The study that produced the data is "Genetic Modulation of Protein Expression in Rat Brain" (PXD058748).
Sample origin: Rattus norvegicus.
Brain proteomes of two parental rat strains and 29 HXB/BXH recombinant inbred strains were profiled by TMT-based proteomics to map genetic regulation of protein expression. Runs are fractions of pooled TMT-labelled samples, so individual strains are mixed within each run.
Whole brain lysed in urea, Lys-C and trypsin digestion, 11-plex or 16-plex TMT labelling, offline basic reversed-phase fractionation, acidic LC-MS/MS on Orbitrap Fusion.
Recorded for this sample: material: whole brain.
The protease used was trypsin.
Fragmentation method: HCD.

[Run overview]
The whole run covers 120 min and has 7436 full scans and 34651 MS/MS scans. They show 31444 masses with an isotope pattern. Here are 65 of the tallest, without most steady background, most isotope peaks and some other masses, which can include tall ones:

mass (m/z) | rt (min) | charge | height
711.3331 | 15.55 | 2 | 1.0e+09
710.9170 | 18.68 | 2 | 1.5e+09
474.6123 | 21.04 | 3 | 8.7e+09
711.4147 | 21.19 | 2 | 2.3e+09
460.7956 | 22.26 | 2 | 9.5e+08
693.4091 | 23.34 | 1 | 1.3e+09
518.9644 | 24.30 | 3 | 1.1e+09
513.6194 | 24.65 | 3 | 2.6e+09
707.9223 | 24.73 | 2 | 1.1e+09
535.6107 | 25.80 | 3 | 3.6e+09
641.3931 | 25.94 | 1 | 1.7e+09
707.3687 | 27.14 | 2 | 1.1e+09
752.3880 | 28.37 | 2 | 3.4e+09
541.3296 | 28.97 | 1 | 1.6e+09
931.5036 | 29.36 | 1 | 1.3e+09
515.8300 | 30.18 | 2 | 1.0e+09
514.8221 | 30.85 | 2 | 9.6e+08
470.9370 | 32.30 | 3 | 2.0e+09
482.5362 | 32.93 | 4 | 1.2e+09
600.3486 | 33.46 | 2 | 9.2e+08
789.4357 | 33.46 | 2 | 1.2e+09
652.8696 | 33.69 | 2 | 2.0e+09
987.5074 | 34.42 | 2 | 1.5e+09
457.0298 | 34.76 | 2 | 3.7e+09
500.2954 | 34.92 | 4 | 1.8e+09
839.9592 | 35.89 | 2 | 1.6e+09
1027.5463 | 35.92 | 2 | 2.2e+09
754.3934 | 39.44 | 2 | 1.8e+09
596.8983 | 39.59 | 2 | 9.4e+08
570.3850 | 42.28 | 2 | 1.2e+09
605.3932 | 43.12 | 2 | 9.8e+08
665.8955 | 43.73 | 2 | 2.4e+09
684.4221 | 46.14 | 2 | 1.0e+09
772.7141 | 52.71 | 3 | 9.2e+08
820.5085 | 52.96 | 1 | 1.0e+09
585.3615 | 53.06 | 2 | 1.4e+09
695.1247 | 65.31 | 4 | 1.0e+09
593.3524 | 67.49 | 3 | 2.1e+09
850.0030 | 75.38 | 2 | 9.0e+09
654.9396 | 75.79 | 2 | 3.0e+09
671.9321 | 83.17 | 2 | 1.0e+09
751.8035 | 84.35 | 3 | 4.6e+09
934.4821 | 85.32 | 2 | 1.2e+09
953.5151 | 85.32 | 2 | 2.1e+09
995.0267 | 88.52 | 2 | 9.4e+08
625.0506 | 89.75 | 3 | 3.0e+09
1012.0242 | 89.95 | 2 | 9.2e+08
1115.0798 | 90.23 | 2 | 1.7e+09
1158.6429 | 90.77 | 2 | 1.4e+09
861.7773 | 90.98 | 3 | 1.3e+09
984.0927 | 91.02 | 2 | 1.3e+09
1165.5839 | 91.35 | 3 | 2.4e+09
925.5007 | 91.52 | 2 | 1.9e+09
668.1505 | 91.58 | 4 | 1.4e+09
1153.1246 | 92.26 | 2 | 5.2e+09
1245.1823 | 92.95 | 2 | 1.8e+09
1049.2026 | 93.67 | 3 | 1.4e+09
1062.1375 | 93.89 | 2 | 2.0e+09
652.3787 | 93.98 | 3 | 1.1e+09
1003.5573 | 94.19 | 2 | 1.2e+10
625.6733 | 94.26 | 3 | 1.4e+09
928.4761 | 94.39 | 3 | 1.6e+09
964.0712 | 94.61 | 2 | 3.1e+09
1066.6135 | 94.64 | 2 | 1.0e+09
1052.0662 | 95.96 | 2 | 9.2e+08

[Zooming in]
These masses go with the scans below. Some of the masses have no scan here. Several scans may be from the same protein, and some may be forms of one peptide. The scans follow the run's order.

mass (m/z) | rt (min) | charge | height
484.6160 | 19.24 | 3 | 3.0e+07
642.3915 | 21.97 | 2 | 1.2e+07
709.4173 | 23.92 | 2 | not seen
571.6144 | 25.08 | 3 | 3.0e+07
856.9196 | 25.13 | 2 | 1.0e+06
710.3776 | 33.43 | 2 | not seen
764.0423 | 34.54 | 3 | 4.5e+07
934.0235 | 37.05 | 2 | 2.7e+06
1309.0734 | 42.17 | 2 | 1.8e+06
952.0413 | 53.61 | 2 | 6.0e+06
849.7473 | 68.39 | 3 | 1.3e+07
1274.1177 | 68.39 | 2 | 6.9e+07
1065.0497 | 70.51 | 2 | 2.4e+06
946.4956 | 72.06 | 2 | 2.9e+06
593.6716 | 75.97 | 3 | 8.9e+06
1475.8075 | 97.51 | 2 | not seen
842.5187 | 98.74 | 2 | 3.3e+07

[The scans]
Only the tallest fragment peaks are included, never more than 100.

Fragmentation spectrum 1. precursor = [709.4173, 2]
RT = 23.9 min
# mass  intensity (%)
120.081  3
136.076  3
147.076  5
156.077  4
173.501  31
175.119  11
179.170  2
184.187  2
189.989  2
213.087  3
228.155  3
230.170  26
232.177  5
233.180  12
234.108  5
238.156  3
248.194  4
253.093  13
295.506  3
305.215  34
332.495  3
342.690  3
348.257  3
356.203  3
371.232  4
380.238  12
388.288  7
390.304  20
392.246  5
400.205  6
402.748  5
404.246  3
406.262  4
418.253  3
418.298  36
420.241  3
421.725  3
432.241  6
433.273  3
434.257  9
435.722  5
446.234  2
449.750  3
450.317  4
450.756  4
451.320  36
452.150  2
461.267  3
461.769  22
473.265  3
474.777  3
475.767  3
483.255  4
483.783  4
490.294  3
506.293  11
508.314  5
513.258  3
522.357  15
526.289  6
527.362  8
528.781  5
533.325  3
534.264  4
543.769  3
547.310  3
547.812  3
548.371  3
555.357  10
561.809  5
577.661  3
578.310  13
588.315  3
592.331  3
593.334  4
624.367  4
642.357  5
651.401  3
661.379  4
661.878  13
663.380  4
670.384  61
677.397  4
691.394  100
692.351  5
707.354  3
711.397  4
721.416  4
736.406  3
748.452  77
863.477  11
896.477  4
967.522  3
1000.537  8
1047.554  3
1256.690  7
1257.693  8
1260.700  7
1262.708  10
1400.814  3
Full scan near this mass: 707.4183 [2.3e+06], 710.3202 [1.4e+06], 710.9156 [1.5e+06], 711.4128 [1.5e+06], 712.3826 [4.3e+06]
Likeliest peptide: (tmtpro)-IHDPEAK(tmtpro)
Chance of being right: 0.99
From: A-type potassium channel modulatory protein DPP6 (Dpp6, P46101)
Peak assignments: 451.320 -> y1; 522.357 -> y2; 651.401 -> y3; 748.452 -> y4; 863.477 -> y5; 432.241 -> y5 2+; 1000.537 -> y6; 418.298 -> b1; 555.357 -> b2; 670.384 -> b3; 896.477 -> b5; 967.522 -> b6; 390.304 -> a1; 527.362 -> a2; 305.215 -> tag ion

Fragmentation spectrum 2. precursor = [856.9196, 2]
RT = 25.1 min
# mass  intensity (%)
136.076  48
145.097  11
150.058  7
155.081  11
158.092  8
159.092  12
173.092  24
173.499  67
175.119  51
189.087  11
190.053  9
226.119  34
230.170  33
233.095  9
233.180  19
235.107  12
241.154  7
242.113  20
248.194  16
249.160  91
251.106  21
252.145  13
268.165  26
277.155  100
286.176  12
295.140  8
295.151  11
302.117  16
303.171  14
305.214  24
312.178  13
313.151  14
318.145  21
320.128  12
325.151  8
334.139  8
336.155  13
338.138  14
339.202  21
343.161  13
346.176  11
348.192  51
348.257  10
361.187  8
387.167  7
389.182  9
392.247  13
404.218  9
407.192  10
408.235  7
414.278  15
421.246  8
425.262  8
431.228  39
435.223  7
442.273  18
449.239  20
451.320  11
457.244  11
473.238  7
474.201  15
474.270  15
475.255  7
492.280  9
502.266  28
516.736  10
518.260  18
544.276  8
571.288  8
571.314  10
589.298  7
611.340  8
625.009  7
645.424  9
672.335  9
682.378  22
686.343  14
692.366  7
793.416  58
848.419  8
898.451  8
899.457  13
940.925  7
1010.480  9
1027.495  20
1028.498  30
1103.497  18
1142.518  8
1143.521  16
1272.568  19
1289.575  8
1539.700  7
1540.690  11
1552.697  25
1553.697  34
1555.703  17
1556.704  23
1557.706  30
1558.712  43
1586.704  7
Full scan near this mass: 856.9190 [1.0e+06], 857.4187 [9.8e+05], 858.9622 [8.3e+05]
Likeliest peptide: (tmtpro)-HEDESEAWLHR
Chance of being right: 0.99
From: A-type potassium channel modulatory protein DPP6 (Dpp6, P46101)
Peak assignments: 175.119 -> y1; 312.178 -> y2; 425.262 -> y3; 611.340 -> y4; 682.378 -> y5; 898.451 -> y7; 1027.495 -> y8; 1142.518 -> y9; 442.273 -> b1; 571.314 -> b2; 686.343 -> b3; 158.092 -> y1-NH3; 295.151 -> y2-NH3; 408.235 -> y3-NH3; 793.416 -> y6-H2O; 414.278 -> a1; 159.092 -> imm(W); 305.214 -> tag ion

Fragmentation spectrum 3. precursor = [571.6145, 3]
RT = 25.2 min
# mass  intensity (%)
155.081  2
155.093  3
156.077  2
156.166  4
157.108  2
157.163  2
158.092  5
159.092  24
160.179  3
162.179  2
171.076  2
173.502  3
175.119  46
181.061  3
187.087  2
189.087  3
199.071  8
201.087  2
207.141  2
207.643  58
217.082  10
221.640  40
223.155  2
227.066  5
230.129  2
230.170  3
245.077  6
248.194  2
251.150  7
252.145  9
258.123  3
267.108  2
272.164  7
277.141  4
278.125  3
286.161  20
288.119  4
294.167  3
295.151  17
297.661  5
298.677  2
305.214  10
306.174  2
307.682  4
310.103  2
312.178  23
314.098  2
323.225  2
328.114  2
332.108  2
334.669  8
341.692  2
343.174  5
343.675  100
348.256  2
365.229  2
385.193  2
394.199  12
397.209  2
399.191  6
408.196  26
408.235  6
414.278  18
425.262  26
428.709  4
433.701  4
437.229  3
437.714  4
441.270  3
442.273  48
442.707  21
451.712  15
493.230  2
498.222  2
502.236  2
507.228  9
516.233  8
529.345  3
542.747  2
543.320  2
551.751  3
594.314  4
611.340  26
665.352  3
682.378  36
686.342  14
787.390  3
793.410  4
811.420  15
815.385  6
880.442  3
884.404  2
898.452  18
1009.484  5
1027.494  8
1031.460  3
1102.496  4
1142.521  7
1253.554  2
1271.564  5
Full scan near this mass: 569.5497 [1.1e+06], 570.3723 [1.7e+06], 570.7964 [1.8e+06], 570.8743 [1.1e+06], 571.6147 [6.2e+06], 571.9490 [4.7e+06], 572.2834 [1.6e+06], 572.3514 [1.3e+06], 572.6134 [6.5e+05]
Same neutral mass as scan 2, in a different charge state and at about the same time. The peaks in common include that scan's y1, y2, y3, y4, y5, y7, y8 and y9.
Likeliest peptide: (tmtpro)-HEDESEAWLHR
Chance of being right: 0.99
From: A-type potassium channel modulatory protein DPP6 (Dpp6, P46101)
Peak assignments: 175.119 -> y1; 312.178 -> y2; 425.262 -> y3; 611.340 -> y4; 306.174 -> y4 2+; 682.378 -> y5; 341.692 -> y5 2+; 811.420 -> y6; 898.452 -> y7; 1027.494 -> y8; 1142.521 -> y9; 1271.564 -> y10; 442.273 -> b1; 221.640 -> b1 2+; 286.161 -> b2 2+; 686.342 -> b3; 343.675 -> b3 2+; 815.385 -> b4; 408.196 -> b4 2+; 451.712 -> b5 2+; 1031.460 -> b6; 516.233 -> b6 2+; 1102.496 -> b7; 551.751 -> b7 2+; 157.108 -> y1-H2O; 158.092 -> y1-NH3; 294.167 -> y2-H2O; 295.151 -> y2-NH3; 408.235 -> y3-NH3; 594.314 -> y4-NH3; 297.661 -> y4-NH3 2+; 665.352 -> y5-NH3; 793.410 -> y6-H2O; 397.209 -> y6-H2O 2+; 880.442 -> y7-H2O; 1009.484 -> y8-H2O; 1253.554 -> y10-H2O; 334.669 -> b3-H2O 2+; 399.191 -> b4-H2O 2+; 884.404 -> b5-H2O; 442.707 -> b5-H2O 2+; 507.228 -> b6-H2O 2+; 542.747 -> b7-H2O 2+; 414.278 -> a1; 543.320 -> a2; 787.390 -> a4; 189.087 -> internal ES-CO; 199.071 -> internal ES-H2O; 201.087 -> internal EA; 217.082 -> internal ES; 223.155 -> internal LH-CO; 227.066 -> internal ED-H2O; 230.129 -> internal AW-CO; 245.077 -> internal ED; 251.150 -> internal LH; 258.123 -> internal AW; 288.119 -> internal SEA; 314.098 -> internal DES-H2O; 332.108 -> internal DES; 437.229 -> internal WLH; 159.092 -> imm(W); 305.214 -> tag ion

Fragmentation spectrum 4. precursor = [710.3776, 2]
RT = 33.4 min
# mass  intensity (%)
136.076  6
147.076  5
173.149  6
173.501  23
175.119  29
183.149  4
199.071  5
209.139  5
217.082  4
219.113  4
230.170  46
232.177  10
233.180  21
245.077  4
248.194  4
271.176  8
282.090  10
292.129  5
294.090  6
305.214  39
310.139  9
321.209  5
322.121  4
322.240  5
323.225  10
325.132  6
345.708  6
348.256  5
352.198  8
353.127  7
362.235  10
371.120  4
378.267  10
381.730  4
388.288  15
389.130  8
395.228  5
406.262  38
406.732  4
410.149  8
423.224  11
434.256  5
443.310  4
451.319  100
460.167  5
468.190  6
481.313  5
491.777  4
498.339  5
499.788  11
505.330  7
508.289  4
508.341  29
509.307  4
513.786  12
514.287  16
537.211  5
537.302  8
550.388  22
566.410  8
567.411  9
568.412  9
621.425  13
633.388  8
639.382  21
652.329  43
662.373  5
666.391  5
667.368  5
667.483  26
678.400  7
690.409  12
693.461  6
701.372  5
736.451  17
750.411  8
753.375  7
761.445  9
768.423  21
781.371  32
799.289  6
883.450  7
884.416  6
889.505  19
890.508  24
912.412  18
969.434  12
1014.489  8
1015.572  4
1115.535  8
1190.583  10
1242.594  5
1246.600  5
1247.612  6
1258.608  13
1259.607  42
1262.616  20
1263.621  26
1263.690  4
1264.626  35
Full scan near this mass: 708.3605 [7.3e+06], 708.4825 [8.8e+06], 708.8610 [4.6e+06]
Likeliest peptide: (tmtpro)-TMDEMGK(tmtpro)
Chance of being right: 0.99
From: Amine oxidase [flavin-containing] A (Maoa, P21396)
Peak assignments: 451.319 -> y1; 508.341 -> y2; 639.382 -> y3; 768.423 -> y4; 883.450 -> y5; 1014.489 -> y6; 406.262 -> b1; 537.302 -> b2; 652.329 -> b3; 781.371 -> b4; 912.412 -> b5; 969.434 -> b6; 750.411 -> y4-H2O; 378.267 -> a1; 509.307 -> a2; 753.375 -> a4; 884.416 -> a5; 701.372 -> precursor-H2O 2+; 305.214 -> tag ion

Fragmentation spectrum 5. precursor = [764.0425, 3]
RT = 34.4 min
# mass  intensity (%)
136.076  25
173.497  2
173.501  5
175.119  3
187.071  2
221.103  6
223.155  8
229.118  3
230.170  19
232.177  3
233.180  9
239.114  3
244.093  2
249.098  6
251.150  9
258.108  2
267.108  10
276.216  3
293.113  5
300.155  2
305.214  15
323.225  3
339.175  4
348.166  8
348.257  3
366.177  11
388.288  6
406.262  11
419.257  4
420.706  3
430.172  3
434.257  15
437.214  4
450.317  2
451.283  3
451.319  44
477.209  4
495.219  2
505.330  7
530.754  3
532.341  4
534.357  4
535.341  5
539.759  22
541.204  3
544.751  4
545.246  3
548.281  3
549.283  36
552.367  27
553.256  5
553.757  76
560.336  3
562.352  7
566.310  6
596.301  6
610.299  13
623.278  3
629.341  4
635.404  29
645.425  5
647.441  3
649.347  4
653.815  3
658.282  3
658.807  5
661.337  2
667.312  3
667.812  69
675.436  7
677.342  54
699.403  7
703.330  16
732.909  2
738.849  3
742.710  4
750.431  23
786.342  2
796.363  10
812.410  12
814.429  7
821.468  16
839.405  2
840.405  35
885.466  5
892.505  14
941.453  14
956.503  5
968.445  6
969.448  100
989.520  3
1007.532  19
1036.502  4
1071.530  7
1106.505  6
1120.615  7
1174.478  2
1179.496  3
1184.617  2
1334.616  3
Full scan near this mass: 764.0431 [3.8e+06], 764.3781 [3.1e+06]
Likeliest peptide: (tmtpro)-EDQYEHLDAADM(ox)TK(tmtpro)
Chance of being right: 0.99
From: Heat shock 70 kDa protein 4 (Hspa4, O88600)
Peak assignments: 451.319 -> y1; 552.367 -> y2; 699.403 -> y3; 814.429 -> y4; 885.466 -> y5; 956.503 -> y6; 1071.530 -> y7; 1184.617 -> y8; 661.337 -> y9 2+; 434.257 -> b1; 549.283 -> b2; 677.342 -> b3; 840.405 -> b4; 969.448 -> b5; 1106.505 -> b6; 553.757 -> b6 2+; 610.299 -> b7 2+; 1334.616 -> b8; 667.812 -> b8 2+; 703.330 -> b9 2+; 738.849 -> b10 2+; 796.363 -> b11 2+; 534.357 -> y2-H2O; 535.341 -> y2-NH3; 635.404 -> y3-CH4SO; 750.431 -> y4-CH4SO; 821.468 -> y5-CH4SO; 892.505 -> y6-CH4SO; 1007.532 -> y7-CH4SO; 1120.615 -> y8-CH4SO; 629.341 -> y9-CH4SO 2+; 544.751 -> b6-H2O 2+; 545.246 -> b6-NH3 2+; 658.807 -> b8-H2O 2+; 406.262 -> a1; 649.347 -> a3; 812.410 -> a4; 941.453 -> a5; 742.710 -> precursor-CH4SO 3+; 187.071 -> internal DA; 223.155 -> internal HL-CO; 229.118 -> internal LD; 239.114 -> internal EH-CO; 244.093 -> internal DQ; 249.098 -> internal EH-H2O; 251.150 -> internal HL; 258.108 -> internal DAA; 267.108 -> internal EH; 293.113 -> internal YE; 300.155 -> internal LDA; 366.177 -> internal HLD; 430.172 -> internal YEH; 437.214 -> internal HLDA; 495.219 -> internal EHLD; 136.076 -> imm(Y); 305.214 -> tag ion

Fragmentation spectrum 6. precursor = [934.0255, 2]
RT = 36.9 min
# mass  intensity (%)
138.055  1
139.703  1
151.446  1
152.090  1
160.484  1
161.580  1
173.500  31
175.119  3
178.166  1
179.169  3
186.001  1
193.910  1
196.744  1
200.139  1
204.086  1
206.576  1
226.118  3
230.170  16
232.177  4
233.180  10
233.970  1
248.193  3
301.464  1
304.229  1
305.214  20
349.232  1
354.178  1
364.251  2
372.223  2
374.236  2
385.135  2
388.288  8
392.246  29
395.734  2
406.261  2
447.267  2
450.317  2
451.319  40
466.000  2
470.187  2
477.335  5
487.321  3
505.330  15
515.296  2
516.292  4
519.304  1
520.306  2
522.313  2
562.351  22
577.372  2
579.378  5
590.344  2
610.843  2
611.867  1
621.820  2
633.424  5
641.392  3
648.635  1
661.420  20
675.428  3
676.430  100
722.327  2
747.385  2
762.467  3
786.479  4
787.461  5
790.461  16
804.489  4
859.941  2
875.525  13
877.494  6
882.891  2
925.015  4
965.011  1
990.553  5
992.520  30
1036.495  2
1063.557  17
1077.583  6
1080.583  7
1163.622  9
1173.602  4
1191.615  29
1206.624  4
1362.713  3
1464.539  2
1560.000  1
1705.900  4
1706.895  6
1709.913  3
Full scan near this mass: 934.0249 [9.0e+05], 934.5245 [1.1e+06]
Likeliest peptide: (tmtpro)-SLGVESDAQPQK(tmtpro)
Chance of being right: 0.99
From: Stonin-1 (Ston1, F1MAC6)
Peak assignments: 451.319 -> y1; 579.378 -> y2; 676.430 -> y3; 804.489 -> y4; 875.525 -> y5; 990.553 -> y6; 1077.583 -> y7; 1206.624 -> y8; 1362.713 -> y10; 392.246 -> b1; 505.330 -> b2; 562.351 -> b3; 661.420 -> b4; 790.461 -> b5; 877.494 -> b6; 992.520 -> b7; 1063.557 -> b8; 1191.615 -> b9; 786.479 -> y4-H2O; 787.461 -> y4-NH3; 487.321 -> b2-H2O; 1173.602 -> b9-H2O; 364.251 -> a1; 477.335 -> a2; 633.424 -> a4; 762.467 -> a5; 1163.622 -> a9; 925.015 -> precursor-H2O 2+; 226.118 -> internal QP; 354.178 -> internal QPQ; 305.214 -> tag ion

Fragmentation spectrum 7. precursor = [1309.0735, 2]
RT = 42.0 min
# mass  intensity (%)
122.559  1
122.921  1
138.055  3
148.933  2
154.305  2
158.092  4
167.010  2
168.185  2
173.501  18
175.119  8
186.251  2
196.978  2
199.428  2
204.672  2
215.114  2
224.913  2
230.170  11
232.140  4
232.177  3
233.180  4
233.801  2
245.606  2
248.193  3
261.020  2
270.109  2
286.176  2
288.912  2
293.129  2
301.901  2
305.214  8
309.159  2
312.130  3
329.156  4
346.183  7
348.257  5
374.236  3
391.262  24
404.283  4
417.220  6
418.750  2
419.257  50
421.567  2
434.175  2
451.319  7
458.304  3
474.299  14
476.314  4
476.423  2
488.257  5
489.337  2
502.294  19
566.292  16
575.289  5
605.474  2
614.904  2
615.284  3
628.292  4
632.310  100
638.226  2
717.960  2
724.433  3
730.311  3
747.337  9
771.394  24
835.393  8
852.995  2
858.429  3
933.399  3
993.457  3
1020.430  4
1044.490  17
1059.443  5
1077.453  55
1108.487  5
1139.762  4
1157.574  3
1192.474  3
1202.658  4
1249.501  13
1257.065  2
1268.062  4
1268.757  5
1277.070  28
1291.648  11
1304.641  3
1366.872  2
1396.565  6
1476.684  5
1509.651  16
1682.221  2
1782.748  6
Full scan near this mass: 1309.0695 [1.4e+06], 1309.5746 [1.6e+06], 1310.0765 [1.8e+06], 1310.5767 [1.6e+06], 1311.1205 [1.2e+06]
Likeliest peptide: (tmtpro)-NM(ox)PGDSADLFGDGSGEDGSAANGR
Chance of being right: 0.99
From: Caytaxin (Atcay, Q1M168)
Peak assignments: 175.119 -> y1; 232.140 -> y2; 346.183 -> y3; 417.220 -> y4; 488.257 -> y5; 575.289 -> y6; 632.310 -> y7; 747.337 -> y8; 933.399 -> y10; 1020.430 -> y11; 1077.453 -> y12; 1192.474 -> y13; 1249.501 -> y14; 1396.565 -> y15; 1509.651 -> y16; 1782.748 -> y19; 419.257 -> b1; 566.292 -> b2; 835.393 -> b5; 993.457 -> b7; 1108.487 -> b8; 158.092 -> y1-NH3; 215.114 -> y2-NH3; 329.156 -> y3-NH3; 615.284 -> y7-NH3; 730.311 -> y8-NH3; 1059.443 -> y12-H2O; 502.294 -> b2-CH4SO; 771.394 -> b5-CH4SO; 858.429 -> b6-CH4SO; 1044.490 -> b8-CH4SO; 1157.574 -> b9-CH4SO; 1304.641 -> b10-CH4SO; 1476.684 -> b12-CH4SO; 391.262 -> a1; 1277.070 -> precursor-CH4SO 2+; 270.109 -> internal PGD; 305.214 -> tag ion

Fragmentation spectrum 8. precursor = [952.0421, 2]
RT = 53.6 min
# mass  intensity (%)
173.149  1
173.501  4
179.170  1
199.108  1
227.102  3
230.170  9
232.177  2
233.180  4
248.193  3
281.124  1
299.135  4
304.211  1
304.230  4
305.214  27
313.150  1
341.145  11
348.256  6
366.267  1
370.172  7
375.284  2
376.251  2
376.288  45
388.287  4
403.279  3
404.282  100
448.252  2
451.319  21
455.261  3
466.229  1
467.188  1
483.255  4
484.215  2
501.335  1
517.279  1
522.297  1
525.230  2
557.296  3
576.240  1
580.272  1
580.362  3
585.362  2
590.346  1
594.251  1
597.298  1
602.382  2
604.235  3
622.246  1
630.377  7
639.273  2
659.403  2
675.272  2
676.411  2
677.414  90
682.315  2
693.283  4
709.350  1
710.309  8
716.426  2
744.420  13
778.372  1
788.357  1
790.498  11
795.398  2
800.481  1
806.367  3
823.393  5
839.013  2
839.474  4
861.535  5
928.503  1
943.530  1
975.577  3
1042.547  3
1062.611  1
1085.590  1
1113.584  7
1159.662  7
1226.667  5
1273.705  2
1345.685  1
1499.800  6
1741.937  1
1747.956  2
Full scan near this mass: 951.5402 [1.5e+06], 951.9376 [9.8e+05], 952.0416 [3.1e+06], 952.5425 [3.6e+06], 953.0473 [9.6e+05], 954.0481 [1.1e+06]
Likeliest peptide: (tmtpro)-VPENPSNALPEK(tmtpro)
Chance of being right: 0.99
From: Small ribosomal subunit protein uS15m (Mrps15, Q5XI37)
Peak assignments: 451.319 -> y1; 580.362 -> y2; 677.414 -> y3; 790.498 -> y4; 861.535 -> y5; 975.577 -> y6; 1062.611 -> y7; 1159.662 -> y8; 1273.705 -> y9; 1499.800 -> y11; 404.282 -> b1; 501.335 -> b2; 630.377 -> b3; 744.420 -> b4; 928.503 -> b6; 1042.547 -> b7; 1113.584 -> b8; 1226.667 -> b9; 659.403 -> y3-H2O; 376.288 -> a1; 602.382 -> a3; 716.426 -> a4; 1085.590 -> a8; 943.530 -> precursor-NH3 2+; 199.108 -> internal PE-CO; 227.102 -> internal PE; 281.124 -> internal NPS-H2O; 299.135 -> internal NPS; 341.145 -> internal PEN; 370.172 -> internal PSNA; 483.255 -> internal PSNAL; 525.230 -> internal PENPS; 639.273 -> internal PENPSN; 305.214 -> tag ion

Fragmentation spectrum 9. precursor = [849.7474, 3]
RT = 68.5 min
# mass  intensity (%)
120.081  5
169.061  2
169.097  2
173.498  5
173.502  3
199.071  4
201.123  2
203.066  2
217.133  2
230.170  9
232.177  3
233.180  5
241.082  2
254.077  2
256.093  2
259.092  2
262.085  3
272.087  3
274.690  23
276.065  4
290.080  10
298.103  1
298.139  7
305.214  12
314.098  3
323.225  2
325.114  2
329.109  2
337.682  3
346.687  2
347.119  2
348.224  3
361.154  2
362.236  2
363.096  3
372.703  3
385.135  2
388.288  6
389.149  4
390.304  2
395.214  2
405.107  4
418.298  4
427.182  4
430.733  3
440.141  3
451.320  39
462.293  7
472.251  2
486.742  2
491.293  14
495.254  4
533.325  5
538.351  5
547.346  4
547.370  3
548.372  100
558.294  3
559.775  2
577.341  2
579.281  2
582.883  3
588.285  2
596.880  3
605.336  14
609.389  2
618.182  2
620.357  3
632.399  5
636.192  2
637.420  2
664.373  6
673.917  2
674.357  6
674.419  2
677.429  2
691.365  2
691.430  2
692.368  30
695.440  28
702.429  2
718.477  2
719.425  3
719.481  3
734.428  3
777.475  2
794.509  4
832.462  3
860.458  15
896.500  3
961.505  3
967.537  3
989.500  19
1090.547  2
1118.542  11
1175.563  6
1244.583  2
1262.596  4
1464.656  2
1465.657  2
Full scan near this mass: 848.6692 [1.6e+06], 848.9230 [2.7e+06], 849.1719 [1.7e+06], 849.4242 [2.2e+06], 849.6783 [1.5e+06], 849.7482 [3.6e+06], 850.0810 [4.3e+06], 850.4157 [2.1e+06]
Likeliest peptide: (tmtpro)-WNSPAEEGSSDC(cam)EVFPK(tmtpro)
Chance of being right: 0.99
From: Heat shock 70 kDa protein 4 (Hspa4, O88600)
Peak assignments: 451.320 -> y1; 548.372 -> y2; 274.690 -> y2 2+; 695.440 -> y3; 348.224 -> y3 2+; 794.509 -> y4; 491.293 -> b1; 605.336 -> b2; 692.368 -> b3; 860.458 -> b5; 989.500 -> b6; 1118.542 -> b7; 1175.563 -> b8; 1262.596 -> b9; 1464.656 -> b11; 677.429 -> y3-H2O; 777.475 -> y4-NH3; 674.357 -> b3-H2O; 1244.583 -> b9-H2O; 577.341 -> a2; 664.373 -> a3; 832.462 -> a5; 961.505 -> a6; 1090.547 -> a7; 169.097 -> internal PA; 203.066 -> internal SD; 241.082 -> internal EE-H2O; 259.092 -> internal EE; 262.085 -> internal C(cam)E-CO; 276.065 -> internal DC(cam); 290.080 -> internal C(cam)E; 298.139 -> internal PAE; 347.119 -> internal GSSD; 363.096 -> internal SDC(cam); 389.149 -> internal C(cam)EV; 405.107 -> internal DC(cam)E; 427.182 -> internal PAEE; 120.081 -> imm(F); 305.214 -> tag ion; 1465.657 -> b11 isotope

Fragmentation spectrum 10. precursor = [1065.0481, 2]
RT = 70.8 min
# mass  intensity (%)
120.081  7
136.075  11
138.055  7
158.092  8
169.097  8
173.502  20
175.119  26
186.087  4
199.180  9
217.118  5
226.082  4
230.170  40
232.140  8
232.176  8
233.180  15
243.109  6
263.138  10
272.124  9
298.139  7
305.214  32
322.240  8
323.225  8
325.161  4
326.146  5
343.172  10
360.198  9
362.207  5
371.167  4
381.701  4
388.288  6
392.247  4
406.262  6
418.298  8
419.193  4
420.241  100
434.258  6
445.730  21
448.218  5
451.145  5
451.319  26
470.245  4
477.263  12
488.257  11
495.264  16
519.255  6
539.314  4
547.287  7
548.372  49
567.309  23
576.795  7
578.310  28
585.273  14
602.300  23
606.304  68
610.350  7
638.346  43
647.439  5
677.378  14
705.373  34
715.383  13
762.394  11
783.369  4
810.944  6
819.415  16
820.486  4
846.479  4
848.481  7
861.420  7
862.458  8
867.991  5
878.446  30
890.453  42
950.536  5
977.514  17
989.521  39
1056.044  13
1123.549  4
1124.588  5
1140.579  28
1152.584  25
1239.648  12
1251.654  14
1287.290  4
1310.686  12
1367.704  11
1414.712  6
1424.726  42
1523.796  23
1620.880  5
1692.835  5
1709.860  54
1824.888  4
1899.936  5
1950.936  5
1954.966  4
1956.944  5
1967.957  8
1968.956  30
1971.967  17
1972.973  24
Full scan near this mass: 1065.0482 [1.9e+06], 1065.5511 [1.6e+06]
Likeliest peptide: (tmtpro)-DGEVGGAVYVYINQQGR
Chance of being right: 0.99
From: Integrin subunit alpha 6 (Itga6, A0ABK0LL92)
Peak assignments: 175.119 -> y1; 232.140 -> y2; 360.198 -> y3; 488.257 -> y4; 602.300 -> y5; 715.383 -> y6; 878.446 -> y7; 977.514 -> y8; 1140.579 -> y9; 1239.648 -> y10; 1310.686 -> y11; 1367.704 -> y12; 1424.726 -> y13; 1523.796 -> y14; 1709.860 -> y16; 420.241 -> b1; 477.263 -> b2; 606.304 -> b3; 705.373 -> b4; 762.394 -> b5; 819.415 -> b6; 890.453 -> b7; 989.521 -> b8; 1152.584 -> b9; 1251.654 -> b10; 1414.712 -> b11; 1954.966 -> b16; 158.092 -> y1-NH3; 343.172 -> y3-NH3; 470.245 -> y4-H2O; 585.273 -> y5-NH3; 861.420 -> y7-NH3; 1123.549 -> y9-NH3; 1692.835 -> y16-NH3; 392.247 -> a1; 578.310 -> a3; 677.378 -> a4; 862.458 -> a7; 1124.588 -> a9; 1056.044 -> precursor-H2O 2+; 186.087 -> internal QG; 243.109 -> internal NQ; 263.138 -> internal VY; 362.207 -> internal VYV; 371.167 -> internal NQQ; 519.255 -> internal YINQ; 136.075 -> imm(Y); 305.214 -> tag ion

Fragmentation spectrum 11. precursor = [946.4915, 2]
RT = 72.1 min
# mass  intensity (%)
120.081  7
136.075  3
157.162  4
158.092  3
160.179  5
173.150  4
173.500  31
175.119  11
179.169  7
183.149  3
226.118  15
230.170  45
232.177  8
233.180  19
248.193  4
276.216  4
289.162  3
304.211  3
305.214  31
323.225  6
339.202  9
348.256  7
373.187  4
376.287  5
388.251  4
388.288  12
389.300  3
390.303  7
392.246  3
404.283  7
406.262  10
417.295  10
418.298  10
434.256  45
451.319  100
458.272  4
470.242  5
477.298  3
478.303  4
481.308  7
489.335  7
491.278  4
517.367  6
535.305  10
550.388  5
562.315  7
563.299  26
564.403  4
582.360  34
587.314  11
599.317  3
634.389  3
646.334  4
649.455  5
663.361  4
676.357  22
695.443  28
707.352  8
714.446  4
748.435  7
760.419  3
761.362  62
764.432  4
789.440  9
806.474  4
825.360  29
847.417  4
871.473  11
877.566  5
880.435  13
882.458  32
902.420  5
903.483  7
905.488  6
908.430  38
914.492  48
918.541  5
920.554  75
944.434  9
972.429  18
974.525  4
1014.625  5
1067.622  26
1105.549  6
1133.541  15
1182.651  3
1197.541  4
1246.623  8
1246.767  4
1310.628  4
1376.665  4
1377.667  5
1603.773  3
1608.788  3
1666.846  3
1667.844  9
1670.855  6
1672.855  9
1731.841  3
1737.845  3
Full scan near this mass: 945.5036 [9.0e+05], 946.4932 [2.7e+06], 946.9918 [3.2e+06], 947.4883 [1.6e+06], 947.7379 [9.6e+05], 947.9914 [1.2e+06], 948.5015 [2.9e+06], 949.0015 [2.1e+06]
Likeliest peptide: (tmtpro)-EEM(ox)DFPQLMK(tmtpro)
Chance of being right: 0.99
From: Eukaryotic translation initiation factor 3 subunit D (Eif3d, Q6AYK8)
Peak assignments: 451.319 -> y1; 582.360 -> y2; 695.443 -> y3; 920.554 -> y5; 1067.622 -> y6; 1182.651 -> y7; 434.256 -> b1; 563.299 -> b2; 825.360 -> b4; 972.429 -> b5; 1197.541 -> b7; 1310.628 -> b8; 806.474 -> y4-NH3; 646.334 -> b3-CH4SO; 761.362 -> b4-CH4SO; 908.430 -> b5-CH4SO; 1133.541 -> b7-CH4SO; 1246.623 -> b8-CH4SO; 1377.667 -> b9-CH4SO; 406.262 -> a1; 535.305 -> a2; 944.434 -> a5; 914.492 -> precursor-CH4SO 2+; 339.202 -> internal PQL; 373.187 -> internal FPQ; 470.242 -> internal PQLM; 120.081 -> imm(F); 305.214 -> tag ion

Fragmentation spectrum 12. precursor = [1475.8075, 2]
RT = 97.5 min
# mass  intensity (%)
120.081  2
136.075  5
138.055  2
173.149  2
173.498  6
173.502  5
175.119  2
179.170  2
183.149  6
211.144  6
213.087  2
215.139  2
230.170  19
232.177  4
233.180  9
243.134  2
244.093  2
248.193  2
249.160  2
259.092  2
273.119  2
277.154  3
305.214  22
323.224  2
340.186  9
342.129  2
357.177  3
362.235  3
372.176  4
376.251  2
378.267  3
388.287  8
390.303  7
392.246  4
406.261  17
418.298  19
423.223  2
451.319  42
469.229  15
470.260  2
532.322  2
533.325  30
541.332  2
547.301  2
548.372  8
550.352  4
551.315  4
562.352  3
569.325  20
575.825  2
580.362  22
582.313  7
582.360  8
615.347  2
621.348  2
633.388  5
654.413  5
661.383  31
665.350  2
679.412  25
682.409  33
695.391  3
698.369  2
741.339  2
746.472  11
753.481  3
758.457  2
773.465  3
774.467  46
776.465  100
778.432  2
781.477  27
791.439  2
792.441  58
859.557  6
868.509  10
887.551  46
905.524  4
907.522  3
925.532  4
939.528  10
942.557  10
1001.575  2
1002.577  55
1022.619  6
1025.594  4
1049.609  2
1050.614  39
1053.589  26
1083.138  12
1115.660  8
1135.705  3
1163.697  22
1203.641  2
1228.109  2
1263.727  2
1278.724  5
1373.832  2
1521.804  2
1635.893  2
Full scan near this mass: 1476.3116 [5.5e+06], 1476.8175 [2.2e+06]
Likeliest peptide: (tmtpro)-TYLVSGQPLEEIITYYPPMK(tmtpro)
Chance of being right: 0.99
From: Prostaglandin E synthase 2 (Ptges2, D4AE56)
Peak assignments: 451.319 -> y1; 582.360 -> y2; 679.412 -> y3; 776.465 -> y4; 939.528 -> y5; 1203.641 -> y7; 406.261 -> b1; 569.325 -> b2; 682.409 -> b3; 781.477 -> b4; 868.509 -> b5; 925.532 -> b6; 1053.589 -> b7; 1263.727 -> b9; 1521.804 -> b11; 758.457 -> y4-H2O; 551.315 -> b2-H2O; 907.522 -> b6-H2O; 378.267 -> a1; 541.332 -> a2; 654.413 -> a3; 753.481 -> a4; 1025.594 -> a7; 273.119 -> internal SGQ; 340.186 -> internal PLE; 372.176 -> internal LEE; 469.229 -> internal PLEE; 582.313 -> internal PLEEI; 136.075 -> imm(Y); 305.214 -> tag ion

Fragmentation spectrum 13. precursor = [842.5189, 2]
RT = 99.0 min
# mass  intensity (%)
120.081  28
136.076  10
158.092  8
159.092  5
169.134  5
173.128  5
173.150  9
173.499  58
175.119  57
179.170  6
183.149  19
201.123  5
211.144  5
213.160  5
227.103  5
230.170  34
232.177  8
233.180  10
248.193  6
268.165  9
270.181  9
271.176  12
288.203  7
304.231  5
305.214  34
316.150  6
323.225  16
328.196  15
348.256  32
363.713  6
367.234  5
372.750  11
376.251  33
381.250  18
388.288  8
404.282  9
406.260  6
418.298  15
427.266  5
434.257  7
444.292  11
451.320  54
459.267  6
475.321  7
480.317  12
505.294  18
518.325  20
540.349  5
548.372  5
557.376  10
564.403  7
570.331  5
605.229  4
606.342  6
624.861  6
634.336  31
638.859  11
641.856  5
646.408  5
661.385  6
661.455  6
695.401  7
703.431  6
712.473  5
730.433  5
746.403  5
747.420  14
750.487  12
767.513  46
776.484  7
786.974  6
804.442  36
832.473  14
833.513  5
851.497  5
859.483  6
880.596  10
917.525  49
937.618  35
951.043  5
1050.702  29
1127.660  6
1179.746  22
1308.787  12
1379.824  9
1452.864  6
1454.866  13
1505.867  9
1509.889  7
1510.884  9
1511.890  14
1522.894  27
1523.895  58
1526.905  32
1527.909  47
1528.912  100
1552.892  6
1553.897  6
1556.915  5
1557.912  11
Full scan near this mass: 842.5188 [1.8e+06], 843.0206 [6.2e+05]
Likeliest peptide: (tmtpro)-AEELGLPILGVLR
Chance of being right: 0.99
From: 3-ketoacyl-CoA thiolase A, peroxisomal (Acaa1a, P21775) (or a close relative)
Peak assignments: 175.119 -> y1; 288.203 -> y2; 444.292 -> y4; 557.376 -> y5; 767.513 -> y7; 880.596 -> y8; 937.618 -> y9; 1050.702 -> y10; 1179.746 -> y11; 1308.787 -> y12; 376.251 -> b1; 505.294 -> b2; 634.336 -> b3; 747.420 -> b4; 804.442 -> b5; 917.525 -> b6; 1127.660 -> b8; 158.092 -> y1-NH3; 271.176 -> y2-NH3; 427.266 -> y4-NH3; 540.349 -> y5-NH3; 750.487 -> y7-NH3; 348.256 -> a1; 606.342 -> a3; 833.513 -> precursor-H2O 2+; 268.165 -> internal GLP; 270.181 -> internal LGV; 381.250 -> internal LGLP; 480.317 -> internal PILGV; 305.214 -> tag ion

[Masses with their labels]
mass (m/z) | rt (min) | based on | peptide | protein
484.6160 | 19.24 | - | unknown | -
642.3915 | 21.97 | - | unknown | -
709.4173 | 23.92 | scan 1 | (tmtpro)-IHDPEAK(tmtpro) | Dpp6
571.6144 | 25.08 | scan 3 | (tmtpro)-HEDESEAWLHR | Dpp6
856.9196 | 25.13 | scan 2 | (tmtpro)-HEDESEAWLHR | Dpp6
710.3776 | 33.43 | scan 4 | (tmtpro)-TMDEMGK(tmtpro) | Maoa
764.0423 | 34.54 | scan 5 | (tmtpro)-EDQYEHLDAADM(ox)TK(tmtpro) | Hspa4
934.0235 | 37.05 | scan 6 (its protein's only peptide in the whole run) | (tmtpro)-SLGVESDAQPQK(tmtpro) | Ston1 (rests on one peptide)
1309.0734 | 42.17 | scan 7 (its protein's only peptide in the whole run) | (tmtpro)-NM(ox)PGDSADLFGDGSGEDGSAANGR | Atcay (rests on one peptide)
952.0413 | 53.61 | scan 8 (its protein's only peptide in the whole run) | (tmtpro)-VPENPSNALPEK(tmtpro) | Mrps15 (rests on one peptide)
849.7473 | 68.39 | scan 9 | (tmtpro)-WNSPAEEGSSDC(cam)EVFPK(tmtpro) | Hspa4
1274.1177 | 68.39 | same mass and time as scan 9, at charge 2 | (tmtpro)-WNSPAEEGSSDC(cam)EVFPK(tmtpro) | Hspa4
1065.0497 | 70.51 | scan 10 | (tmtpro)-DGEVGGAVYVYINQQGR | Itga6
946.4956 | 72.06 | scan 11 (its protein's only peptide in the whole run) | (tmtpro)-EEM(ox)DFPQLMK(tmtpro) | Eif3d (rests on one peptide)
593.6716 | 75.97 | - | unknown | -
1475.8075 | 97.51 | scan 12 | (tmtpro)-TYLVSGQPLEEIITYYPPMK(tmtpro) | Ptges2
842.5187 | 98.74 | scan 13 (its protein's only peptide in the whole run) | (tmtpro)-AEELGLPILGVLR | Acaa1a (or a close relative) (rests on one peptide)

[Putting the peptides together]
- Scans 1, 2 and 3: 2 peptides of A-type potassium channel modulatory protein DPP6 (Dpp6, P46101). These scans cover residues 137-143 and 416-426 of its 859 residues.
- Scans 5 and 9: 2 peptides of Heat shock 70 kDa protein 4 (Hspa4, O88600). These scans cover residues 406-422 and 720-733 of its 840 residues.